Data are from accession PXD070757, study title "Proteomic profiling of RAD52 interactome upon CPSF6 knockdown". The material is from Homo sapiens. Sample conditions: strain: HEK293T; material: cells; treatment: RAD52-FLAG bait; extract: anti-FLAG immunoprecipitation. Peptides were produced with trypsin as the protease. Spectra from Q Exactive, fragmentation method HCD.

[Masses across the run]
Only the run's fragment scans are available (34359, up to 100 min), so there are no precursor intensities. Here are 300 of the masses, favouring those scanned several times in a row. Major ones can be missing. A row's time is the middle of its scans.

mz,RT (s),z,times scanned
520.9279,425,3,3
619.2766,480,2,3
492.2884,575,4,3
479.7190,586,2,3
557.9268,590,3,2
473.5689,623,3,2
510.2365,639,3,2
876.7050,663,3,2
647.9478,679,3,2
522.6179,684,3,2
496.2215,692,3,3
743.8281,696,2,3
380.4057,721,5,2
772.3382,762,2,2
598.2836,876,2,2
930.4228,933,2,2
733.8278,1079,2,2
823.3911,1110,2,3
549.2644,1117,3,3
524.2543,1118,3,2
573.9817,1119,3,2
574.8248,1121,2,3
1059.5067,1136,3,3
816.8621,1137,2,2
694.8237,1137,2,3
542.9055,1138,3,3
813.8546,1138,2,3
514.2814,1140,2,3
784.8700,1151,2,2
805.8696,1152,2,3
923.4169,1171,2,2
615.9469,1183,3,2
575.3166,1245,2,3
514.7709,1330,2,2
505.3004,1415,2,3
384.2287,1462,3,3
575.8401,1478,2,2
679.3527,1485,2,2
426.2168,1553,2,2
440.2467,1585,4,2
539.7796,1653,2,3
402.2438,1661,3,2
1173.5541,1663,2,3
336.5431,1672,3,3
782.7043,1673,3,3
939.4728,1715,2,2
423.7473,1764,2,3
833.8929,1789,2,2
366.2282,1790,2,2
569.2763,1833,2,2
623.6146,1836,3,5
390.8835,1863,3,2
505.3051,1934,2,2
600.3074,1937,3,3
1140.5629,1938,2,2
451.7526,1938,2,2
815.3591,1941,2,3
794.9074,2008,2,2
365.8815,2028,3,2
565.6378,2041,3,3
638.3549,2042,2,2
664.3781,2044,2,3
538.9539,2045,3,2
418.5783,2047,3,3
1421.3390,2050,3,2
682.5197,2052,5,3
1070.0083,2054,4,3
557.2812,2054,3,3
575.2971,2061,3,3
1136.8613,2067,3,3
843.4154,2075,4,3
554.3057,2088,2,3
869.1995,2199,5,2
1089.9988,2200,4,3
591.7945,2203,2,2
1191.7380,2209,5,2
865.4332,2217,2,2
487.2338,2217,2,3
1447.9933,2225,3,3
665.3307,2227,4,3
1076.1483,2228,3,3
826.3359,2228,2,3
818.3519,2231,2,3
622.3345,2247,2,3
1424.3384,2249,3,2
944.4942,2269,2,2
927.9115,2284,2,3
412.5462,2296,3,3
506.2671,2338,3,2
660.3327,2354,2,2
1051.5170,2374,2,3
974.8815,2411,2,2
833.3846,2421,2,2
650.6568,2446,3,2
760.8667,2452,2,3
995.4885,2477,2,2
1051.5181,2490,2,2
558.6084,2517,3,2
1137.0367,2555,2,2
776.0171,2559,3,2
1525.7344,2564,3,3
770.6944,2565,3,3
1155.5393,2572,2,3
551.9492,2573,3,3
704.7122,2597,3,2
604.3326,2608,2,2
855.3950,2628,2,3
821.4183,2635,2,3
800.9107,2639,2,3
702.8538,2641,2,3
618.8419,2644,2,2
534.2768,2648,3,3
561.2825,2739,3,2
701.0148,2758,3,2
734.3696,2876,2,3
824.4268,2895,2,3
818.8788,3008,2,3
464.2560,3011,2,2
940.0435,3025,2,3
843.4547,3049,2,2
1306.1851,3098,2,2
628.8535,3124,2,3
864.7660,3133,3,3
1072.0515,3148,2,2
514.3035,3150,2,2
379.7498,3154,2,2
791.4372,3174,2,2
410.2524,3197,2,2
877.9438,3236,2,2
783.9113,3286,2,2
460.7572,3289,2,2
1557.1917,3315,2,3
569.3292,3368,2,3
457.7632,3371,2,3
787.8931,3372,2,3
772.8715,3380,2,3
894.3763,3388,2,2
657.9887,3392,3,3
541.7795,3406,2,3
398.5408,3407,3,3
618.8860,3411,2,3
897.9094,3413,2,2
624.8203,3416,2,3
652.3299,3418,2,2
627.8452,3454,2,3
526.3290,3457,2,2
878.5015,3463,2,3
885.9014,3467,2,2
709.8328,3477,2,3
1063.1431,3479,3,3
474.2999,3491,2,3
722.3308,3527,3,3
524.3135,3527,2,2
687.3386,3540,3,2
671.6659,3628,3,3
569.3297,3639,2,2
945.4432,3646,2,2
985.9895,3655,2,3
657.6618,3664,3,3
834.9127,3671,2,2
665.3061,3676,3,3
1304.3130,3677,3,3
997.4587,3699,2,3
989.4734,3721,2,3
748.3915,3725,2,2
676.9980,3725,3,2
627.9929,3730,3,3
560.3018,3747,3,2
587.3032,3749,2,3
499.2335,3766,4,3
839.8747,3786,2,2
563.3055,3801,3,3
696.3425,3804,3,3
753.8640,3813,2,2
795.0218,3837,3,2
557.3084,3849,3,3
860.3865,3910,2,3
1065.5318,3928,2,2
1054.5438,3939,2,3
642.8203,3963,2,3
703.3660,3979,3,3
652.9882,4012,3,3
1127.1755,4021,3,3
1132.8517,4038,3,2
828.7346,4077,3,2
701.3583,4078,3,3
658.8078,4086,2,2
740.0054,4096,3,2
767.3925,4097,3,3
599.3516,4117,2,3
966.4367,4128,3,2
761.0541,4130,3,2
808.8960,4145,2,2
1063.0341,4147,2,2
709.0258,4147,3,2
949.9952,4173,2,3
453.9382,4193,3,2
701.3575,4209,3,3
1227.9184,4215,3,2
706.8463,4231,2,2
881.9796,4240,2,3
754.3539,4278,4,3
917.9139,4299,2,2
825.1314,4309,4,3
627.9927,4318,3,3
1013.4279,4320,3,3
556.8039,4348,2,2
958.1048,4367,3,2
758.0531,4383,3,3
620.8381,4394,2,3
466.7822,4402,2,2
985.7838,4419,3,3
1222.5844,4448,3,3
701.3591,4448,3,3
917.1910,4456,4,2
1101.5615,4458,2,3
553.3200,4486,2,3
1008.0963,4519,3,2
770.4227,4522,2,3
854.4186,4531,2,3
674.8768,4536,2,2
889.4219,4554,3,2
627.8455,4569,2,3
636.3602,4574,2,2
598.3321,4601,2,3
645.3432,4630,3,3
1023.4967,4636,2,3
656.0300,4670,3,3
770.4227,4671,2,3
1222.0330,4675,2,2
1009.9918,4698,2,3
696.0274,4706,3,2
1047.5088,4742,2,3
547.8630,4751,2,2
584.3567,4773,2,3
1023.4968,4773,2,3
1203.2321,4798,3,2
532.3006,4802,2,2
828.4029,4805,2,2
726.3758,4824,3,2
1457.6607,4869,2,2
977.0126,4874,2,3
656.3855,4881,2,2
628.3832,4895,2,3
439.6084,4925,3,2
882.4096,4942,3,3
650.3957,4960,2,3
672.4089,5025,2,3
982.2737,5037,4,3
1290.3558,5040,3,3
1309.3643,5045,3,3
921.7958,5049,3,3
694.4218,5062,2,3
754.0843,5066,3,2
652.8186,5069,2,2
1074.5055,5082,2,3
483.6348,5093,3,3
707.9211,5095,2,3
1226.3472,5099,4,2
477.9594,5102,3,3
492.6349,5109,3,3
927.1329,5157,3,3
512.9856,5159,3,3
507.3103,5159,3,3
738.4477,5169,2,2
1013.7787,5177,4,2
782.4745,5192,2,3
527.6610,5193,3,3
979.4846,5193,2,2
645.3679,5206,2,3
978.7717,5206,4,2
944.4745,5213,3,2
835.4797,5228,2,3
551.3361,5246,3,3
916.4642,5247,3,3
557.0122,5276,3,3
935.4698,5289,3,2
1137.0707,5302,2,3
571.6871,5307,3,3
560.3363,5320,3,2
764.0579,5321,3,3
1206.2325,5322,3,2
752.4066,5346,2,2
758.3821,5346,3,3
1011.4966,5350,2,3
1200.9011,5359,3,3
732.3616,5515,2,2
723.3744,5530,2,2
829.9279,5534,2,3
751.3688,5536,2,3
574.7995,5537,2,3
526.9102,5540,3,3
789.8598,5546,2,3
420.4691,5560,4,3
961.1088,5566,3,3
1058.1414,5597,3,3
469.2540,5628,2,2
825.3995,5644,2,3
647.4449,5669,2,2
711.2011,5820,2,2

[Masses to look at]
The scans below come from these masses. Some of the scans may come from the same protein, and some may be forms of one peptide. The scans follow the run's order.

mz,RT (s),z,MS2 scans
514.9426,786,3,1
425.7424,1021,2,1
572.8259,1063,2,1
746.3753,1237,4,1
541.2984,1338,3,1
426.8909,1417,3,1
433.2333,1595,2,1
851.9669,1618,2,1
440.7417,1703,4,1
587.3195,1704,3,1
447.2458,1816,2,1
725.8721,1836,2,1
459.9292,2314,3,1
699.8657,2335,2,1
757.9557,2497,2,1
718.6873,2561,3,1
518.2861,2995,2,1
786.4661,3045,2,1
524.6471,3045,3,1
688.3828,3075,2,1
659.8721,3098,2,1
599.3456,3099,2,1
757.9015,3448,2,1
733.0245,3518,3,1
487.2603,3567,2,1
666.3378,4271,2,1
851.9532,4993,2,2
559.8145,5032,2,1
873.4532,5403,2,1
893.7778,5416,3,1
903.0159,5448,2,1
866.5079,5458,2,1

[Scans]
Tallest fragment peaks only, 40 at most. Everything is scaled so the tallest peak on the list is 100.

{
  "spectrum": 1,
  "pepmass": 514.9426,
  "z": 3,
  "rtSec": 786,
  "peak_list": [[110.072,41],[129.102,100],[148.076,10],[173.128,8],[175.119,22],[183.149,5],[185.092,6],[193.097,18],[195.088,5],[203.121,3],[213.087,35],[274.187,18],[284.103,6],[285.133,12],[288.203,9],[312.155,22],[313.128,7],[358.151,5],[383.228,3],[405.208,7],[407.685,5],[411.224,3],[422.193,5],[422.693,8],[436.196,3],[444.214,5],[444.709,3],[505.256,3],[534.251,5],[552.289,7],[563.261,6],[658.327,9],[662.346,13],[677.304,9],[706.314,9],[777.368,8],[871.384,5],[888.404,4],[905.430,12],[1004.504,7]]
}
Proposed peptide: VKPDVVQDKETER - secure, 99%
From: RRP15-like protein (RRP15, Q9Y3B9)
Annotated peaks:
175.12: y1+
312.16: internal-PDV
405.21: y3+
411.22: internal-PDVV
444.21: y7-H2O++
444.71: y7-NH3++
534.25: y4+
552.29: y9++
658.33: y11++
662.35: y5+
777.37: y6+
888.40: y7-NH3+
905.43: y7+
1004.50: y8+

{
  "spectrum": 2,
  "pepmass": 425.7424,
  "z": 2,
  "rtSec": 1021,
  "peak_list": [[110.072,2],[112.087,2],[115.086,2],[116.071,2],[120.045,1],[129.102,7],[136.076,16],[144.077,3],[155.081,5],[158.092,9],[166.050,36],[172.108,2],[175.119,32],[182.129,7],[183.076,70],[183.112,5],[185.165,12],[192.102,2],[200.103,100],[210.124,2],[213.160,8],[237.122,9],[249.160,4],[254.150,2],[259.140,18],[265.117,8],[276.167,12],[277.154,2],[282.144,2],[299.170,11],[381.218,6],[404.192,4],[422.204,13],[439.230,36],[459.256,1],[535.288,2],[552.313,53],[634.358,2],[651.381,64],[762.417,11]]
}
Proposed peptide: AQVIYTR - secure, 99%
From: Small ribosomal subunit protein eS25 (RPS25, P62851)
Annotated peaks:
112.09: imm. R-NH3
136.08: imm. Y
158.09: y1-NH3+
172.11: a2+
175.12: y1+
183.08: b2-NH3+
185.17: internal-VI-CO
200.10: b2+
213.16: internal-VI
237.12: internal-YT-CO
249.16: internal-IY-CO
259.14: y2-NH3+
265.12: internal-YT
276.17: y2+
277.15: internal-IY
282.14: b3-NH3+
299.17: b3+
381.22: y6-H2O++
422.20: y3-NH3+
439.23: y3+
535.29: y4-NH3+
552.31: y4+
634.36: y5-NH3+
651.38: y5+
762.42: y6-NH3+

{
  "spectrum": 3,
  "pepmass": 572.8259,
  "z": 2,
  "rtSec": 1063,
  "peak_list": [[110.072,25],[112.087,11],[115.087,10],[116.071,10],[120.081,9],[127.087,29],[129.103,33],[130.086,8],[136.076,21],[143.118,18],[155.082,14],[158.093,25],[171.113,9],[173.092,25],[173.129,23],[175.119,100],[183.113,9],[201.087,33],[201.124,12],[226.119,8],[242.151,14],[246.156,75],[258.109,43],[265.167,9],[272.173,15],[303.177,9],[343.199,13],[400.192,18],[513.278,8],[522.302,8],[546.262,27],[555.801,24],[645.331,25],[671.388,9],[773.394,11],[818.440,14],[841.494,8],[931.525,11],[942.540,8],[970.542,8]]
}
Proposed peptide: (+57.02)-RISAVSVAER - favoured, 80%
From: ATP-dependent RNA helicase A (DHX9, Q08211), if the peptide is right
Annotated peaks:
112.09: imm. R-NH3
158.09: y1-NH3+
175.12: y1+
671.39: b6+
818.44: y8+
841.49: b8+
931.53: y9+
942.54: a9+
970.54: b9+

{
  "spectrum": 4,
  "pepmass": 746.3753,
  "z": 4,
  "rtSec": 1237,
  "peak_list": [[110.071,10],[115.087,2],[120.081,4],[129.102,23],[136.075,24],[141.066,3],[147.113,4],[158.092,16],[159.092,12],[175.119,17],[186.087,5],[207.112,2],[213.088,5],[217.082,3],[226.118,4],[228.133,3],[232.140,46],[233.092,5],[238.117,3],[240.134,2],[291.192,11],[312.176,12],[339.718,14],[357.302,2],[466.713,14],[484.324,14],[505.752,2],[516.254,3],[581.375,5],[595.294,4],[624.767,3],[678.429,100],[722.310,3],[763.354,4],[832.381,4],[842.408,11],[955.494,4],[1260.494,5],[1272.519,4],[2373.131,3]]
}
Proposed peptide: NASSRPASAISGQNNNHSGNKPDPPPVLR - probable, 90%
From: Ensconsin (MAP7, Q14244)
Annotated peaks:
110.07: imm. H
158.09: a2+
175.12: y1+
186.09: b2+
213.09: internal-PD
291.19: y5++
339.72: y6++
484.32: y4+
516.25: b5+
581.38: y5+
595.29: b6-H2O+
678.43: y6+
842.41: b9+
955.49: b10+

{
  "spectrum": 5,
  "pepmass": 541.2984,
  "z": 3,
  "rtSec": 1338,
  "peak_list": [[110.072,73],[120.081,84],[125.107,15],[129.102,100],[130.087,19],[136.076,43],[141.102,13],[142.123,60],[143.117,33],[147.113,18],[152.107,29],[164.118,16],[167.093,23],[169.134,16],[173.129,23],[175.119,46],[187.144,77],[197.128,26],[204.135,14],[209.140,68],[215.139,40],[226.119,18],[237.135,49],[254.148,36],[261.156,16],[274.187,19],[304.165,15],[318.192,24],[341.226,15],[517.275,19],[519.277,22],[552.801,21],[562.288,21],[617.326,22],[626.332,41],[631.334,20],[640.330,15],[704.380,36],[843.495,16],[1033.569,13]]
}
Proposed peptide: LTGVFAPRPSTGPH(+57.02)K - outside chance, 35%
From: Small ribosomal subunit protein eS4, X isoform (RPS4X, P62701) (or a close relative), if the peptide is right
Annotated peaks:
110.07: imm. H
120.08: imm. F
129.10: y1-H2O+
130.09: y1-NH3+
147.11: y1+
187.14: a2+
197.13: b2-H2O+
215.14: b2+
254.15: b3-H2O+
304.17: internal-GVF
517.28: y9++
552.80: y10++
617.33: y11-H2O++
626.33: y11++
704.38: y13++
1033.57: y9+

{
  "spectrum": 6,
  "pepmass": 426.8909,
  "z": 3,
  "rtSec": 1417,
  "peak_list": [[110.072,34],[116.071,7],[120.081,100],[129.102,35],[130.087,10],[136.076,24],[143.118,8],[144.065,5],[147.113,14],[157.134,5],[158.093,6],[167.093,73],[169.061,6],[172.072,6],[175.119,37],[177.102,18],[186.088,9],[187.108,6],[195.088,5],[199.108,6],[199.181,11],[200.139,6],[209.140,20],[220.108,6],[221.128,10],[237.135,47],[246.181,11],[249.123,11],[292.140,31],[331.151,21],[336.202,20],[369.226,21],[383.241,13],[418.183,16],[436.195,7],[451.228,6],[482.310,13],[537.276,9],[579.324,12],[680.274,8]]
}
Proposed peptide: (+57.02)-HPGSFDVVHVK - favoured, 65%; else H(+57.02)PGSFDVVHVK - outside chance, 20%
Localization is not certain.
From: Small ribosomal subunit protein eS4, X isoform (RPS4X, P62701) (or a close relative)
Annotated peaks, assuming the first:
110.07: imm. H
120.08: imm. F
129.10: y1-H2O+
130.09: y1-NH3+
147.11: y1+
167.09: a1+
195.09: b1+
209.14: internal-VH-CO
237.14: internal-VH
246.18: y2+
292.14: b2+
331.15: b3-H2O+
336.20: internal-VVH
383.24: y3+
418.18: b4-H2O+
436.20: b4+
451.23: internal-DVVH
482.31: y4+
680.27: b6-H2O+

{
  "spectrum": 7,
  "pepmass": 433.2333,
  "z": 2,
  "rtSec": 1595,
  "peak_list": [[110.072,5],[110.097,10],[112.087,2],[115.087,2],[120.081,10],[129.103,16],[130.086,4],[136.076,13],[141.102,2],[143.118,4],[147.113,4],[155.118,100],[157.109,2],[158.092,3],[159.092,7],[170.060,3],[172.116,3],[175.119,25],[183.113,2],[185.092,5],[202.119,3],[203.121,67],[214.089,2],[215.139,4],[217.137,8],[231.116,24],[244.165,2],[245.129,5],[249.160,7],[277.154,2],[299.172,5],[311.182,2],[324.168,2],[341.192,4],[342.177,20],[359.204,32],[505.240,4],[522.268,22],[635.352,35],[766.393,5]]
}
Proposed peptide: VMLYPSR - secure, 99%
From: Large ribosomal subunit protein eL33 (RPL35A, P18077)
Annotated peaks:
112.09: imm. R-NH3
136.08: imm. Y
157.11: y1-H2O+
158.09: y1-NH3+
175.12: y1+
185.09: internal-PS
203.12: a2+
231.12: b2+
249.16: internal-LY-CO
277.15: internal-LY
341.19: y3-H2O+
342.18: y3-NH3+
359.20: y3+
505.24: y4-NH3+
522.27: y4+
635.35: y5+
766.39: y6+

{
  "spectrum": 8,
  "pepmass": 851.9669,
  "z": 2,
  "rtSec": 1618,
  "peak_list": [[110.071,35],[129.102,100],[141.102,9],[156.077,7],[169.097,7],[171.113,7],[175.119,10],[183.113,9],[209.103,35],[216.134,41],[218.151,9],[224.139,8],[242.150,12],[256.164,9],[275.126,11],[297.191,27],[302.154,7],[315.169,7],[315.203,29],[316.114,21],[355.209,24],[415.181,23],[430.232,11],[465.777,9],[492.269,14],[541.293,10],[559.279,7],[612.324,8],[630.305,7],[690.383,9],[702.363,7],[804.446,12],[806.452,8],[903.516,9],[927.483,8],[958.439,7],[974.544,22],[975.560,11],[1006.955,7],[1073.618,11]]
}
Proposed peptide: SKVDEAVAVLQAHHAK - secure, 99%
From: Polyadenylate-binding protein 4 (PABPC4, Q13310)
Annotated peaks:
110.07: imm. H
129.10: y1-H2O+
171.11: internal-AV
209.10: internal-AH
216.13: b2+
218.15: y2+
242.15: internal-LQ
275.13: internal-HH
297.19: b3-H2O+
315.20: b3+
316.11: internal-DEA
355.21: y3+
415.18: internal-VDEA
430.23: b4+
492.27: y4+
559.28: b5+
630.31: b6+
804.45: y7+
903.52: y8+
974.54: y9+
1073.62: y10+

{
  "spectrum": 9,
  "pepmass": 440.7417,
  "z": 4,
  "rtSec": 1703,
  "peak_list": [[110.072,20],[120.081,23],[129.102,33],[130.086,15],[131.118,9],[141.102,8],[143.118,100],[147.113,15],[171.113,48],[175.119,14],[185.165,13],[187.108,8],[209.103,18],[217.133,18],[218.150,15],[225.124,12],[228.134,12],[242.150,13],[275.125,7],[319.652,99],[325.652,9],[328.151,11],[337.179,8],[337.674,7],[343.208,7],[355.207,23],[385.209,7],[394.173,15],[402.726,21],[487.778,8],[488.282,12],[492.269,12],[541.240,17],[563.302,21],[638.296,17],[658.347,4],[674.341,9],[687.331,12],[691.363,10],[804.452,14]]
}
Compared with scan 8, this peptide measures about 57.02 Da heavier. The peaks in common include that scan's y2+, y3+, y4+ and y7+. Shifted by that mass: scan 8's b6+ to 687.33.
Proposed peptide: (+57.02)-SKVDEAVAVLQAHHAK - favoured, 70%
From: Polyadenylate-binding protein 4 (PABPC4, Q13310), if the peptide is right
Annotated peaks:
110.07: imm. H
129.10: y1-H2O+
130.09: y1-NH3+
147.11: y1+
218.15: y2+
242.15: internal-AVA
337.67: y6-NH3++
355.21: y3+
402.73: y7++
487.78: y9++
492.27: y4+
563.30: y5+
674.34: y6-NH3+
687.33: b6+
691.36: y6+
804.45: y7+

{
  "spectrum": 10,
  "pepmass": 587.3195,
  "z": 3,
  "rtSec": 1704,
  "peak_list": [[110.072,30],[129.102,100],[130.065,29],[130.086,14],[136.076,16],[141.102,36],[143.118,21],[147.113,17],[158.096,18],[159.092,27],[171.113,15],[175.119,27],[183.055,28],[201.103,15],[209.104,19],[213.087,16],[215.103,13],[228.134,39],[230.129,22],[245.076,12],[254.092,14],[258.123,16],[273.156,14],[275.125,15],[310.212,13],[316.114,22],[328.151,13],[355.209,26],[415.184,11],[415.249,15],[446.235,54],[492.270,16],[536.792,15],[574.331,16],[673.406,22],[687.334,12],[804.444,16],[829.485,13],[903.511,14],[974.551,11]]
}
Against scan 8, this peptide measures about 57.02 Da heavier. The peaks in common include scan 8's y3+, y4+, y7+, y8+ and y9+. Shifted by that mass: scan 8's b2+ to 273.16, b6+ to 687.33.
Proposed peptide: (+57.02)-SKVDEAVAVLQAHHAK - uncertain, 60%; else SK(+57.02)VDEAVAVLQAHHAK - outside chance, 10%
Localization is not certain.
From: Polyadenylate-binding protein 4 (PABPC4, Q13310), if the peptide is right
Annotated peaks, assuming the first:
110.07: imm. H
129.10: y1-H2O+
130.09: y1-NH3+
147.11: y1+
273.16: b2+
355.21: y3+
492.27: y4+
687.33: b6+
804.44: y7+
903.51: y8+
974.55: y9+

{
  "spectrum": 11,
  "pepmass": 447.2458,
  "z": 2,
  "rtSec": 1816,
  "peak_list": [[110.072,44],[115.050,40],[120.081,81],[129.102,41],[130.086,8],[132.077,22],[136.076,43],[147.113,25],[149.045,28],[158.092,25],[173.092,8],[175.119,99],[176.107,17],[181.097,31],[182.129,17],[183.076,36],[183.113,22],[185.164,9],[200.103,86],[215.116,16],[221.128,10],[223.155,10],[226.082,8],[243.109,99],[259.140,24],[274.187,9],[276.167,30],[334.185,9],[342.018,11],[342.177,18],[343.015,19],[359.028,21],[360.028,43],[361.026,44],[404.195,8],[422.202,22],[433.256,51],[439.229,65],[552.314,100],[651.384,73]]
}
Relative to scan 2, this peptide measures about 43.01 Da heavier. Shared peaks include scan 2's y1+, y2+, y3+, y4+ and y5+. Shifted by that mass: scan 2's b2+ to 243.11, b3+ to 342.18.
Proposed peptide: (+43.01)-AQVIYTR - probable, 90%
From: Small ribosomal subunit protein eS25 (RPS25, P62851)
Annotated peaks:
115.05: b1+
136.08: imm. Y
158.09: y1-NH3+
175.12: y1+
215.12: a2+
226.08: b2-NH3+
243.11: b2+
259.14: y2-NH3+
276.17: y2+
342.18: b3+
422.20: y3-NH3+
439.23: y3+
552.31: y4+
651.38: y5+

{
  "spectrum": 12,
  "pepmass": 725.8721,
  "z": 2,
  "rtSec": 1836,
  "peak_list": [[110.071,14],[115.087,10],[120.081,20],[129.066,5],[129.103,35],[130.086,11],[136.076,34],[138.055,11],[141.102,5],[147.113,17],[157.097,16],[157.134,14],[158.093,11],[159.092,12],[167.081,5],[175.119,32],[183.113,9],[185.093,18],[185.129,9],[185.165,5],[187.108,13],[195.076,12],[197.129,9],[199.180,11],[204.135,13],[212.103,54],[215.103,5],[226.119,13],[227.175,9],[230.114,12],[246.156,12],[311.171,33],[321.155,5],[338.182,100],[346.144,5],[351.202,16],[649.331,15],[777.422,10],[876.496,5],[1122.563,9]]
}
Proposed peptide: (+57.02)-ATVMDVKPVDYR - probable, 85%
From: Replication protein A 70 kDa DNA-binding subunit (RPA1, P27694)
Annotated peaks:
129.07: b1+
136.08: imm. Y
158.09: y1-NH3+
175.12: y1+
187.11: internal-DV-CO
197.13: internal-PV
212.10: b2-H2O+
215.10: internal-DV
230.11: b2+
311.17: b3-H2O+
321.16: y2-NH3+
338.18: y2+
346.14: internal-VMD
649.33: y5+
777.42: y6+
876.50: y7+
1122.56: y9+

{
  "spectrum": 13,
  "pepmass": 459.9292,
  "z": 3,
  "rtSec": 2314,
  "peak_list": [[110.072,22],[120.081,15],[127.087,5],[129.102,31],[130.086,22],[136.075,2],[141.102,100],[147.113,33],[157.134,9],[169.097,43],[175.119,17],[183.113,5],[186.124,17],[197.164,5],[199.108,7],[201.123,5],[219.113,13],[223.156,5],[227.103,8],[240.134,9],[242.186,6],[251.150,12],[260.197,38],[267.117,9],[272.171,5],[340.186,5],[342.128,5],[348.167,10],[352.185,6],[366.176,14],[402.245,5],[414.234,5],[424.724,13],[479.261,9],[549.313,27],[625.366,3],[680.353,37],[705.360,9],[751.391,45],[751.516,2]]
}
Proposed peptide: (+57.02)-KLDPELHLDIK - uncertain, 60%; else K(+57.02)LDPELHLDIK - outside chance, 15%
Localization is not certain.
From: Interleukin enhancer-binding factor 2 (ILF2, Q12905), if the peptide is right
Annotated peaks, assuming the first:
110.07: imm. H
129.10: y1-H2O+
130.09: y1-NH3+
141.10: b2-H2O++
147.11: y1+
186.12: b1+
199.11: b3-NH3++
242.19: y2-H2O+
260.20: y2+
340.19: internal-PEL
342.13: internal-DPE
366.18: internal-HLD
414.23: b3+
479.26: internal-LHLD
625.37: y5+
705.36: internal-PELHLD

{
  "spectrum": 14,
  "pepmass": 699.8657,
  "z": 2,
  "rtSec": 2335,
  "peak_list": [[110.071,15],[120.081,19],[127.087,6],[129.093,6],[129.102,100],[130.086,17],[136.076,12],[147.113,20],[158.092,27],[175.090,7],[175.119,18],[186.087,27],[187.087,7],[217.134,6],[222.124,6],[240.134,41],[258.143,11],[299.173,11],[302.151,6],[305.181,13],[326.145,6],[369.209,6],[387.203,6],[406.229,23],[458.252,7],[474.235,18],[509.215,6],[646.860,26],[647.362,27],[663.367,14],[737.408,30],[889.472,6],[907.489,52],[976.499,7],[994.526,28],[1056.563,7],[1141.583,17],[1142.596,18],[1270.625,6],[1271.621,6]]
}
Proposed peptide: KEFSPFGSITSAK - secure, 99%
From: Polyadenylate-binding protein 4 (PABPC4, Q13310)
Annotated peaks:
120.08: imm. F
129.10: y1-H2O+
130.09: y1-NH3+
147.11: y1+
240.13: b2-H2O+
258.14: b2+
302.15: internal-PFG
305.18: y3+
387.20: b3-H2O+
406.23: y4+
474.24: b4-H2O+
663.37: y7+
889.47: y9-H2O+
907.49: y9+
976.50: y10-H2O+
994.53: y10+
1141.58: y11+
1270.63: y12+
1271.62: y12+ isotope

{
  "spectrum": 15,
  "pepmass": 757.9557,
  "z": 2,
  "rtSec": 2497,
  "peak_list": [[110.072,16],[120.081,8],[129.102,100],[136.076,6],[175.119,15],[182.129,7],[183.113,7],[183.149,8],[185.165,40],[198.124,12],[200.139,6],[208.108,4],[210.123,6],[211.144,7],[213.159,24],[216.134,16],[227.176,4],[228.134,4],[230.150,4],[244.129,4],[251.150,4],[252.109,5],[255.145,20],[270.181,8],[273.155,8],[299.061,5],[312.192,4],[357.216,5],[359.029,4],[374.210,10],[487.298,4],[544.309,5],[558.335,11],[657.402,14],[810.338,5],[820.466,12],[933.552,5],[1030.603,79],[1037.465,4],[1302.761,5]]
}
Proposed peptide: IVGSKPLYVALAQR - secure, 99%
From: Polyadenylate-binding protein 4 (PABPC4, Q13310)
Annotated peaks:
136.08: imm. Y
175.12: y1+
183.15: internal-PL-CO
185.17: a2+
198.12: internal-SK-H2O
211.14: internal-PL
213.16: b2+
216.13: internal-SK
244.13: internal-VGS
255.15: internal-GSK-H2O
270.18: b3+
273.16: internal-GSK
357.22: b4+
374.21: internal-PLY
487.30: y4+
544.31: internal-PLYVA
558.34: y5+
657.40: y6+
820.47: y7+
933.55: y8+
1030.60: y9+
1302.76: y12+

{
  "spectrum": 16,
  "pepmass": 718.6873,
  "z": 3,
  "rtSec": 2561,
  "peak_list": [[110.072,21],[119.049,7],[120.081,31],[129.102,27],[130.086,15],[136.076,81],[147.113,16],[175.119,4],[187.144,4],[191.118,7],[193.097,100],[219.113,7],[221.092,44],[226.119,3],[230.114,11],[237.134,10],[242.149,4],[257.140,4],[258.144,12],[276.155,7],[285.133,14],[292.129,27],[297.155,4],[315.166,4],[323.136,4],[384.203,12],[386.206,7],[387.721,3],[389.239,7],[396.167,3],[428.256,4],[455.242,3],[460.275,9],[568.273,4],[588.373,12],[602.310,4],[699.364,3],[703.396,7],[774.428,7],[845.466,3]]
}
Proposed peptide: GYAFVHFETQEAADKAIEK - secure, 99%
From: Polyadenylate-binding protein 4 (PABPC4, Q13310)
Annotated peaks:
110.07: imm. H
120.08: imm. F
129.10: y1-H2O+
130.09: y1-NH3+
136.08: imm. Y
147.11: y1+
191.12: internal-AF-CO
193.10: a2+
219.11: internal-AF
221.09: b2+
230.11: internal-TQ
237.13: internal-VH
257.14: internal-HF-CO
258.14: y2-H2O+
276.16: y2+
285.13: internal-HF
292.13: b3+
315.17: internal-ADK
384.20: internal-FVH
387.72: y7++
389.24: y3+
455.24: internal-AFVH
460.28: y4+
588.37: y5+
602.31: y11++
703.40: y6+
774.43: y7+
845.47: y8+

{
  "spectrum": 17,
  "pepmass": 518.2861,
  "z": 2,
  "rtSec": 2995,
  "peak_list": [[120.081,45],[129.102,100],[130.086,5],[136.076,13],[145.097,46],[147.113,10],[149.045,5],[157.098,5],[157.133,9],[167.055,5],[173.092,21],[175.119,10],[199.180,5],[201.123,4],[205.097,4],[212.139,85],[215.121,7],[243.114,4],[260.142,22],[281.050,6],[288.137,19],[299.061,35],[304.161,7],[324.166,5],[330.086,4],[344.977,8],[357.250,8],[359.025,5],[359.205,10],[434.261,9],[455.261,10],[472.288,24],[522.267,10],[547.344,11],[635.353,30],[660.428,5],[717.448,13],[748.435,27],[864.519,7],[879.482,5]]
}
Proposed peptide: (+57.02)-VMLYPSRI - probable, 85%
From: Large ribosomal subunit protein eL33 (RPL35A, P18077)
Annotated peaks:
129.10: a1+
136.08: imm. Y
157.10: b1+
260.14: a2+
288.14: b2+
455.26: y4-NH3+
472.29: y4+
635.35: y5+
748.44: y6+
879.48: y7+

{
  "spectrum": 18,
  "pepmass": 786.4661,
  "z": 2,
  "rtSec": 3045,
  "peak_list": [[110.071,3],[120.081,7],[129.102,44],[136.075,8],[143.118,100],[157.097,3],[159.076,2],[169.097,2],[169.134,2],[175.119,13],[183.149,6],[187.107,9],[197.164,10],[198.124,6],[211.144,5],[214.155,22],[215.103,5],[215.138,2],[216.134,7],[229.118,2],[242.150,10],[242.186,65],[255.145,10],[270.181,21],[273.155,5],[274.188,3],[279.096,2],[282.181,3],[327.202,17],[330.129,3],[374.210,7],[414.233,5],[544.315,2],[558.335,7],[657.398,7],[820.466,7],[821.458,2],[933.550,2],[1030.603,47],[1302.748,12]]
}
Compared with scan 15, this peptide measures about 57.02 Da heavier. The peaks in common include scan 15's y1+, y5+, y6+, y7+, y8+, y9+ and y12+. Moved by the same mass: scan 15's b2+ to 270.18, b3+ to 327.20, b4+ to 414.23.
Proposed peptide: (+57.02)-IVGSKPLYVALAQR - favoured, 75%
From: Polyadenylate-binding protein 4 (PABPC4, Q13310), if the peptide is right
Annotated peaks:
129.10: internal-VG-CO
136.08: imm. Y
143.12: a1+
157.10: internal-VG
175.12: y1+
183.15: internal-PL-CO
198.12: internal-SK-H2O
211.14: internal-PL
216.13: internal-SK
242.19: a2+
255.15: internal-GSK-H2O
270.18: b2+
273.16: internal-GSK
327.20: b3+
374.21: y3+
414.23: b4+
544.32: internal-PLYVA
558.34: y5+
657.40: y6+
820.47: y7+
933.55: y8+
1030.60: y9+
1302.75: y12+

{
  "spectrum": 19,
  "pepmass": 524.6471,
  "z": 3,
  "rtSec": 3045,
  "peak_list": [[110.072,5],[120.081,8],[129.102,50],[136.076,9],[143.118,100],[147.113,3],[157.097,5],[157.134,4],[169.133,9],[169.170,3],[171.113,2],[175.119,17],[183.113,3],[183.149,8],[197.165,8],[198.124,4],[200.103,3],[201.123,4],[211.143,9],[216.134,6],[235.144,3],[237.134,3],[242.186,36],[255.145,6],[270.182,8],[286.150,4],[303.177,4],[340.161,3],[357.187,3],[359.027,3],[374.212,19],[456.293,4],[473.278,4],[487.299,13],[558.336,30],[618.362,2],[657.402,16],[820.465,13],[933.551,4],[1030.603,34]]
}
Compared with scan 15, this peptide measures about 57.02 Da heavier. Shared peaks include scan 15's y1+, y4+, y5+, y6+, y7+, y8+ and y9+. Shifted by that mass: that scan's b2+ to 270.18.
Proposed peptide: (+57.02)-IVGSKPLYVALAQR - probable, 90%
From: Polyadenylate-binding protein 4 (PABPC4, Q13310)
Annotated peaks:
129.10: internal-VG-CO
136.08: imm. Y
143.12: a1+
157.10: internal-VG
171.11: b1+
175.12: y1+
183.15: internal-PL-CO
198.12: internal-SK-H2O
200.10: internal-AQ
211.14: internal-PL
216.13: internal-SK
242.19: a2+
270.18: b2+
286.15: y2-NH3+
303.18: y2+
357.19: y3-NH3+
374.21: y3+
473.28: internal-PLYV
487.30: y4+
558.34: y5+
657.40: y6+
820.47: y7+
933.55: y8+
1030.60: y9+

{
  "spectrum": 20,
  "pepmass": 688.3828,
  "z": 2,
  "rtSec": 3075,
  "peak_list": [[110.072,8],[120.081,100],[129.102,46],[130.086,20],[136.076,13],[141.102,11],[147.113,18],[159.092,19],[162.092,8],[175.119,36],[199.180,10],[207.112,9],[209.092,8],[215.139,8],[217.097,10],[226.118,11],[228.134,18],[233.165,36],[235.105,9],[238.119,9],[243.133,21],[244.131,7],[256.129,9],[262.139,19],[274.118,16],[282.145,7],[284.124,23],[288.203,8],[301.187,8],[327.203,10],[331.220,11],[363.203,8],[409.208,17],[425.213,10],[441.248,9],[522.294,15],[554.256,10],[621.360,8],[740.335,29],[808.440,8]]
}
Proposed peptide: (+57.02)-DKLNNLVLFDK - uncertain, 40%; else DK(+57.02)LNNLVLFDK - outside chance, 10%; else D(+57.02)KLNNLVLFDK - outside chance, 5%
Localization is not certain.
From: Small ribosomal subunit protein eS25 (RPS25, P62851), if the peptide is right
Annotated peaks, assuming the first:
120.08: imm. F
129.10: y1-H2O+
130.09: y1-NH3+
147.11: y1+
244.13: y2-H2O+
262.14: y2+
284.12: b2-NH3+
327.20: internal-NLV
409.21: y3+
441.25: internal-NNLV
522.29: y4+
621.36: y5+

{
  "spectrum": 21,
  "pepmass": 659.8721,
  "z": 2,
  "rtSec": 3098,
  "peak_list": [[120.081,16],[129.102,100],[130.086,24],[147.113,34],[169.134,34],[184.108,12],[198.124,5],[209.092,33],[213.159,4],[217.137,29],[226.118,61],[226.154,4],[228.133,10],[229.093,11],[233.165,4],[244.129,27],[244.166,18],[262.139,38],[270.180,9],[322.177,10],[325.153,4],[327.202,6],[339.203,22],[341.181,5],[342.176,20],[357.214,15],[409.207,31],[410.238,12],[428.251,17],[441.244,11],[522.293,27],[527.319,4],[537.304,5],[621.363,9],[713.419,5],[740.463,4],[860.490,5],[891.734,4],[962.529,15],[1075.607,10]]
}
Proposed peptide: DKLNNLVLFDK - secure, 99%
From: Small ribosomal subunit protein eS25 (RPS25, P62851)
Annotated peaks:
120.08: imm. F
129.10: y1-H2O+
130.09: y1-NH3+
147.11: y1+
213.16: internal-LV
226.12: b2-H2O+
228.13: internal-LN
229.09: internal-NN
244.13: b2+
262.14: y2+
327.20: internal-NLV
339.20: b3-H2O+
341.18: b6-NH3++
342.18: internal-LNN
357.21: b3+
409.21: y3+
441.24: internal-NNLV
522.29: y4+
621.36: y5+
962.53: y8+
1075.61: y9+

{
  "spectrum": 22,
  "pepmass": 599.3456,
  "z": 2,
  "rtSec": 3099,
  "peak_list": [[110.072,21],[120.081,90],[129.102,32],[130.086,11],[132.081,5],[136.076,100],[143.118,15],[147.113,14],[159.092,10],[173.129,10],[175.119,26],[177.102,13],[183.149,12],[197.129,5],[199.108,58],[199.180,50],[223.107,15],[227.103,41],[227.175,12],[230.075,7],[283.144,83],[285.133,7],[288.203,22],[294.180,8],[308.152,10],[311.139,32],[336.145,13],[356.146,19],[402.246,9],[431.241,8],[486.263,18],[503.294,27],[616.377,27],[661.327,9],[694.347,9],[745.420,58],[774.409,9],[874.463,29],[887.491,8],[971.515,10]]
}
Proposed peptide: ILPEEITNLR - secure, 99%
From: Leucine-rich repeat-containing protein 40 (LRRC40, Q9H9A6)
Annotated peaks:
175.12: y1+
199.18: a2+
227.18: b2+
288.20: y2+
356.15: internal-PEE
402.25: y3+
486.26: y8++
503.29: y4+
616.38: y5+
745.42: y6+
874.46: y7+
971.52: y8+

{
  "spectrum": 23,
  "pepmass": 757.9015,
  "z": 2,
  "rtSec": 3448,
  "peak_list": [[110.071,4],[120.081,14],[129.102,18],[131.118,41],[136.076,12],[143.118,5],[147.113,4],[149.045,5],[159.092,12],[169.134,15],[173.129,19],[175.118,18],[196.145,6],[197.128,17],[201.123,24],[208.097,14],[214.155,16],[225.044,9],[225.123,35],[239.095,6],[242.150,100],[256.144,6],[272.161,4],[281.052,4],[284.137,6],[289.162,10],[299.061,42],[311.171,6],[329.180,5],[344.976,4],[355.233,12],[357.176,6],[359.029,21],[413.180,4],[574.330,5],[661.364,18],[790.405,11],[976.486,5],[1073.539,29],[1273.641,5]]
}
Proposed peptide: LQLSPWESSVVNR - secure, 99%
From: Ensconsin (MAP7, Q14244)
Annotated peaks:
159.09: imm. W
173.13: internal-LS-CO
175.12: y1+
201.12: internal-LS
214.16: a2+
225.12: b2-NH3+
242.15: b2+
256.14: internal-PW-CO
284.14: internal-PW
289.16: y2+
311.17: internal-QLS-H2O
329.18: internal-QLS
355.23: b3+
413.18: internal-PWE
574.33: y5+
661.36: y6+
790.41: y7+
976.49: y8+
1073.54: y9+
1273.64: y11+

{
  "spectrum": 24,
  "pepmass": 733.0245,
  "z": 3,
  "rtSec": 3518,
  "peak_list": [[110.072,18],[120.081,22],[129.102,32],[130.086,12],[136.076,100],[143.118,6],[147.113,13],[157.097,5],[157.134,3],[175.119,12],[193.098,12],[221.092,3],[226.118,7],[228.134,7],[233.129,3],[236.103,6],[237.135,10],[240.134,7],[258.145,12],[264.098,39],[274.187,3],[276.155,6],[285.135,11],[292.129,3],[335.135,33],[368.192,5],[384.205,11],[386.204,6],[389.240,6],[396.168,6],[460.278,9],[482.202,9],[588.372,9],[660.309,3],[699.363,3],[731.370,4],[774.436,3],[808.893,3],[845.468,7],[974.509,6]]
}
Against scan 16, this peptide measures about 43.01 Da heavier. The peaks in common include that scan's y1+, y2+, y3+, y4+, y5+, y7+ and y8+. Shifted by that mass: that scan's b2+ to 264.10, b3+ to 335.14.
Proposed peptide: (+43.01)-GYAFVHFETQEAADKAIEK - probable, 90%
From: Polyadenylate-binding protein 4 (PABPC4, Q13310)
Annotated peaks:
110.07: imm. H
120.08: imm. F
129.10: y1-H2O+
130.09: y1-NH3+
136.08: imm. Y
147.11: y1+
236.10: a2+
237.14: internal-VH
258.15: y2-H2O+
264.10: b2+
276.16: y2+
285.14: internal-HF
335.14: b3+
384.21: internal-FVH
386.20: internal-AADK
389.24: y3+
460.28: y4+
482.20: b4+
588.37: y5+
731.37: y13-H2O++
774.44: y7+
808.89: y14++
845.47: y8+
974.51: y9+

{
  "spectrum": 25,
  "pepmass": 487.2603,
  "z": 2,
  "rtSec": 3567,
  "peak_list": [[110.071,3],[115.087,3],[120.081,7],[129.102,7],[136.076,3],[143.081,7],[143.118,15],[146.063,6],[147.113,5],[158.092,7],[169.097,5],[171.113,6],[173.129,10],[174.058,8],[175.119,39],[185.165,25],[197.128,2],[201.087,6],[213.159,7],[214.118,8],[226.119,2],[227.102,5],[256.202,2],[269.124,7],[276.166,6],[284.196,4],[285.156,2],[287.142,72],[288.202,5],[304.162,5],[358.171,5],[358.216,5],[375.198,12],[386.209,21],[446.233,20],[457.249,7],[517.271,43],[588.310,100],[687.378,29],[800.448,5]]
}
Proposed peptide: (+42.01)-MLVAAAAER - secure, 99%
From: Methyltransferase-like 26 (METTL26, Q96S19)
Annotated peaks:
115.09: internal-AA-CO
143.08: internal-AA
143.12: internal-VA-CO
146.06: a1+
158.09: y1-NH3+
171.11: internal-VA
174.06: b1+
175.12: y1+
185.17: internal-LV-CO
201.09: internal-AE
213.16: internal-LV
214.12: internal-AAA
284.20: internal-LVA
285.16: internal-AAAA
287.14: b2+
304.16: y2+
358.17: y3-NH3+
358.22: a3+
375.20: y3+
386.21: b3+
446.23: y4+
457.25: b4+
517.27: y5+
588.31: y6+
687.38: y7+

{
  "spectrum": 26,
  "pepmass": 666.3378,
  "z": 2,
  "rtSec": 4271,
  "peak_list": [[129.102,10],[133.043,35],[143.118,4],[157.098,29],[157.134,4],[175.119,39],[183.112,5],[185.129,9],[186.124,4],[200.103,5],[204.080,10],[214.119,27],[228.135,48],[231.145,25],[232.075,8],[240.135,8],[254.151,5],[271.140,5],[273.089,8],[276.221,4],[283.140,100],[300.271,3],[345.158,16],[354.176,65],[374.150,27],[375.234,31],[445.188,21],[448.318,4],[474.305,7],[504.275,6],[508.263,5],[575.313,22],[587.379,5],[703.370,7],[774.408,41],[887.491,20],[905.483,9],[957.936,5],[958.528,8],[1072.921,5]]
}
Proposed peptide: (+43.01)-GLC(+57.02)AIAQAESLR - probable, 85%
From: Small ribosomal subunit protein uS3 (RPS3, P23396)
Annotated peaks:
133.04: imm. C(cam)
175.12: y1+
186.12: a2+
214.12: b2+
271.14: internal-AQA
345.16: internal-LC(+57.02)A
374.15: b3+
375.23: y3+
445.19: b4+
504.28: y4+
575.31: y5+
703.37: y6+
774.41: y7+
887.49: y8+
958.53: y9+

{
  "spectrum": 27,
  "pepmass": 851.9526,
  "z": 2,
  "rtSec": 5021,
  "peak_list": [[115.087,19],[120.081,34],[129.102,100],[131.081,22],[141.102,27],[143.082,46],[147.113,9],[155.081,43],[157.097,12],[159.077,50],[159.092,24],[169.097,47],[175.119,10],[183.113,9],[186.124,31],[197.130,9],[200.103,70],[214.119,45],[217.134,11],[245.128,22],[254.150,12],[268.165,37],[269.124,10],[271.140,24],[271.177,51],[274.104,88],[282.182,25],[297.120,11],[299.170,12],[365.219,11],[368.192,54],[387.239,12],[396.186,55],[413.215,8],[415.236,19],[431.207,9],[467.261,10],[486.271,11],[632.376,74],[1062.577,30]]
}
Proposed peptide: AAGVNVEPFWPGLFAK - secure, 99%
From: Large ribosomal subunit protein P1 (RPLP1, P05386)
Annotated peaks:
115.09: a2+
120.08: imm. F
129.10: y1-H2O+
143.08: b2+
147.11: y1+
159.09: imm. W
200.10: b3+
268.17: internal-PGL
271.14: internal-GVN
271.18: a4+
299.17: b4+
365.22: y3+
396.19: b5-NH3+
413.22: b5+
415.24: internal-PGLF
431.21: internal-PFW
486.27: internal-PGLFA
632.38: y6+
1062.58: y9+

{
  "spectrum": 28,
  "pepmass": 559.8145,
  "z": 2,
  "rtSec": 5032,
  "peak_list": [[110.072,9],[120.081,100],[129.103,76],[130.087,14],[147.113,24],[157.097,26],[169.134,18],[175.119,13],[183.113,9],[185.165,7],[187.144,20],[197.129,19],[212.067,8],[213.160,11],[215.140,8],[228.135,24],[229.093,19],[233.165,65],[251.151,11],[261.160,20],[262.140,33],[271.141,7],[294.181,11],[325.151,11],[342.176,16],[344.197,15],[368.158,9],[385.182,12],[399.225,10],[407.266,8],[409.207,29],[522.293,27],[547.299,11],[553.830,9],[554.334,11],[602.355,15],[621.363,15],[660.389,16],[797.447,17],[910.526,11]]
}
Compared with scan 21, this peptide measures about 200.12 Da lighter. Recurring here: scan 21's y1+, y2+, y3+, y4+ and y5+. Shifted by that mass: that scan's b3+ to 157.10 (b1+ here).
Proposed peptide: (+43.01)-LNNLVLFDK - probable, 90%
From: Small ribosomal subunit protein eS25 (RPS25, P62851)
Annotated peaks:
120.08: imm. F
129.10: a1+
130.09: y1-NH3+
147.11: y1+
157.10: b1+
185.17: internal-LV-CO
213.16: internal-LV
228.14: internal-NL
229.09: internal-NN
233.17: internal-LF-CO
261.16: internal-LF
262.14: y2+
271.14: b2+
342.18: internal-NNL
368.16: b3-NH3+
385.18: b3+
409.21: y3+
522.29: y4+
621.36: y5+

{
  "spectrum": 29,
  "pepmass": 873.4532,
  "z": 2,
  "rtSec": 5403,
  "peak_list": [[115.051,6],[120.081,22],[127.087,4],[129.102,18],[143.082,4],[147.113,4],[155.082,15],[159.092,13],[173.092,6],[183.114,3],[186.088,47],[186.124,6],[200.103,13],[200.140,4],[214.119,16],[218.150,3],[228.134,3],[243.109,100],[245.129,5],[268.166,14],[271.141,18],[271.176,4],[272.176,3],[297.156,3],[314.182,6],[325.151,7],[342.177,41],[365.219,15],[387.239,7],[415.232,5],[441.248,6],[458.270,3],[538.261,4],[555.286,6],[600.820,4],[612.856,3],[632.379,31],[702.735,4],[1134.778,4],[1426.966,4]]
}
Relative to scan 27, this peptide measures about 43.00 Da heavier. Shared peaks include that scan's y1+, y3+ and y6+. Moved by the same mass: scan 27's b2+ to 186.09, b3+ to 243.11, b4+ to 342.18.
Proposed peptide: (+43.01)-AAGVNVEPFWPGLFAK - probable, 85%
From: Large ribosomal subunit protein P1 (RPLP1, P05386)
Annotated peaks:
115.05: b1+
120.08: imm. F
127.09: internal-PG-CO
129.10: y1-H2O+
147.11: y1+
155.08: internal-PG
159.09: imm. W
186.09: b2+
186.12: internal-VN-CO
200.14: y2-H2O+
214.12: internal-VN
218.15: y2+
228.13: internal-AGV
243.11: b3+
245.13: internal-PF
268.17: internal-PGL
271.14: internal-GVN
314.18: a4+
342.18: b4+
365.22: y3+
415.23: internal-PGLF
538.26: b6-NH3+
555.29: b6+
632.38: y6+

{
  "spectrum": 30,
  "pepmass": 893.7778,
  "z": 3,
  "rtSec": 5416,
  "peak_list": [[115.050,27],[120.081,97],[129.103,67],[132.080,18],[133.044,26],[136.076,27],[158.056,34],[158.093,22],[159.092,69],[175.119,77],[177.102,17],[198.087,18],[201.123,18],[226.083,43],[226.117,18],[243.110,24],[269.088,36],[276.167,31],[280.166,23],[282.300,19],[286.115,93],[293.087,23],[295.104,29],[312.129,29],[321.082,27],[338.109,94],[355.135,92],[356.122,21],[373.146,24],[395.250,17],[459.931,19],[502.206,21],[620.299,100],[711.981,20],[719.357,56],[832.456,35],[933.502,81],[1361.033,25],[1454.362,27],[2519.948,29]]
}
Proposed peptide: (+43.01)-NQSFC(+57.02)PTVNLDKLWTLVSEQTR - uncertain, 40%
From: Large ribosomal subunit protein uL15 (RPL27A, P46776), if the peptide is right
Annotated peaks:
120.08: imm. F
133.04: imm. C(cam)
158.06: b1+
158.09: y1-NH3+
159.09: imm. W
175.12: y1+
201.12: internal-TV
269.09: b2-NH3+
276.17: y2+
286.12: b2+
355.14: b3-H2O+
356.12: b3-NH3+
373.15: b3+
502.21: b4-H2O+
620.30: y5+
832.46: y7+
933.50: y8+

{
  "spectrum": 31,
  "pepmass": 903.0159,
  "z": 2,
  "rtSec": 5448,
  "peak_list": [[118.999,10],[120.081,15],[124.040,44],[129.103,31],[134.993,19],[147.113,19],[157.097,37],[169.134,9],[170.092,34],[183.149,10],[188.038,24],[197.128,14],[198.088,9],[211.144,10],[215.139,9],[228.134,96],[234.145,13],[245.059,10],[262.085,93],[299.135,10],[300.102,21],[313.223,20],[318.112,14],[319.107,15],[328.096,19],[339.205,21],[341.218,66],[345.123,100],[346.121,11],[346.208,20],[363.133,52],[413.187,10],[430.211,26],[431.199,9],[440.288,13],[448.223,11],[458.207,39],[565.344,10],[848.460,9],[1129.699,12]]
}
Proposed peptide: (+57.02)-GM(+15.99)TLVTPLQLLLFASK - uncertain, 40%
From: ATP-dependent RNA helicase A (DHX9, Q08211), if the peptide is right
Annotated peaks:
120.08: imm. F
129.10: y1-H2O+
147.11: y1+
198.09: b2-CH4SO+
234.15: y2+
262.09: b2+
299.14: b3-CH4SO+
339.21: internal-PLQ
345.12: b3-H2O+
363.13: b3+
458.21: b4-H2O+
1129.70: y10+

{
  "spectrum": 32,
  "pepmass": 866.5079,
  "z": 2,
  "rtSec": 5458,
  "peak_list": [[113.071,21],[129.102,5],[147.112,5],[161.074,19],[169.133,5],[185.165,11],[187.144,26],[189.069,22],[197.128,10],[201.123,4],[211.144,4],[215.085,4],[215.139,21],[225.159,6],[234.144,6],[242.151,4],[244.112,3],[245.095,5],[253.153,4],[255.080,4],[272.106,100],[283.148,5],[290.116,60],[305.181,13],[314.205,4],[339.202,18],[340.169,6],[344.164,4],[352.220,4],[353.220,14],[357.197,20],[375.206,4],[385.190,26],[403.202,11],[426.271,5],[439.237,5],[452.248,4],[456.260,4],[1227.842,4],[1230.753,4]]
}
Proposed peptide: GMTLVTPLQLLLFASK - secure, 99%
From: ATP-dependent RNA helicase A (DHX9, Q08211)
Annotated peaks:
129.10: y1-H2O+
147.11: y1+
161.07: a2+
187.14: internal-TL-CO
189.07: b2+
197.13: internal-TL-H2O
201.12: internal-VT
211.14: internal-PL
215.14: internal-TL
234.14: y2+
242.15: internal-LQ
272.11: b3-H2O+
290.12: b3+
305.18: y3+
314.21: internal-TLV
339.20: internal-PLQ
375.21: a4+
385.19: b4-H2O+
403.20: b4+
452.25: y4+
1230.75: y11+

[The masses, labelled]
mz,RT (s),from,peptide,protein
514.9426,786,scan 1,VKPDVVQDKETER,RRP15
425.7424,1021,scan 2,AQVIYTR,RPS25
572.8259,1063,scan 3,(+57.02)-RISAVSVAER (uncertain),"DHX9, if the peptide is right"
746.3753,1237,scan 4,NASSRPASAISGQNNNHSGNKPDPPPVLR,MAP7
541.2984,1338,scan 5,LTGVFAPRPSTGPH(+57.02)K (only a guess),"RPS4X (or a close relative), if the peptide is right"
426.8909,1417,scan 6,(+57.02)-HPGSFDVVHVK (site uncertain),RPS4X (or a close relative)
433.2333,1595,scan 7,VMLYPSR,RPL35A
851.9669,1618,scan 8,SKVDEAVAVLQAHHAK,PABPC4
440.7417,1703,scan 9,(+57.02)-SKVDEAVAVLQAHHAK (uncertain),"PABPC4, if the peptide is right"
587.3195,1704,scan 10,(+57.02)-SKVDEAVAVLQAHHAK (uncertain),"PABPC4, if the peptide is right"
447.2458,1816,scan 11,(+43.01)-AQVIYTR,RPS25
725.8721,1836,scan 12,(+57.02)-ATVMDVKPVDYR,RPA1
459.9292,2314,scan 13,(+57.02)-KLDPELHLDIK (uncertain),"ILF2, if the peptide is right"
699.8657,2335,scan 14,KEFSPFGSITSAK,PABPC4
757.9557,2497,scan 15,IVGSKPLYVALAQR,PABPC4
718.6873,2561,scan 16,GYAFVHFETQEAADKAIEK,PABPC4
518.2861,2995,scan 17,(+57.02)-VMLYPSRI,RPL35A
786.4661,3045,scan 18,(+57.02)-IVGSKPLYVALAQR (uncertain),"PABPC4, if the peptide is right"
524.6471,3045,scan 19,(+57.02)-IVGSKPLYVALAQR,PABPC4
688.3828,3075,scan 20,(+57.02)-DKLNNLVLFDK (only a guess),"RPS25, if the peptide is right"
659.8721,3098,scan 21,DKLNNLVLFDK,RPS25
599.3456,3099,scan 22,ILPEEITNLR,LRRC40
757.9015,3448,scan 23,LQLSPWESSVVNR,MAP7
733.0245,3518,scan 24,(+43.01)-GYAFVHFETQEAADKAIEK,PABPC4
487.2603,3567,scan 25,(+42.01)-MLVAAAAER,METTL26
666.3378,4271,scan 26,(+43.01)-GLC(+57.02)AIAQAESLR,RPS3
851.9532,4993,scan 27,AAGVNVEPFWPGLFAK,RPLP1
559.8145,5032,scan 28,(+43.01)-LNNLVLFDK,RPS25
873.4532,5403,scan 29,(+43.01)-AAGVNVEPFWPGLFAK,RPLP1
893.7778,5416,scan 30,(+43.01)-NQSFC(+57.02)PTVNLDKLWTLVSEQTR (only a guess),"RPL27A, if the peptide is right"
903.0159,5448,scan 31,(+57.02)-GM(+15.99)TLVTPLQLLLFASK (only a guess),"DHX9, if the peptide is right"
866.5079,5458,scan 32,GMTLVTPLQLLLFASK,DHX9

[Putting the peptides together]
- Scans 2, 11, 21 and 28: 3 peptides of Small ribosomal subunit protein eS25 (RPS25, P62851). These scans cover residues 42-52 and 105-111 of its 125 residues. Scan 20 may belong here too.
- Scans 4 and 23: 2 peptides of Ensconsin (MAP7, Q14244). These scans cover residues 34-62 and 216-228 of its 749 residues.
- Scans 7 and 17: 2 peptides of Large ribosomal subunit protein eL33 (RPL35A, P18077). These scans cover residues 103-110 of its 110 residues.
- Scans 8, 14, 15, 16, 19 and 24: 4 peptides of Polyadenylate-binding protein 4 (PABPC4, Q13310). These scans cover residues 139-157, 312-324, 357-370 and 614-629 of its 644 residues. Scans 9, 10 and 18 may belong here too.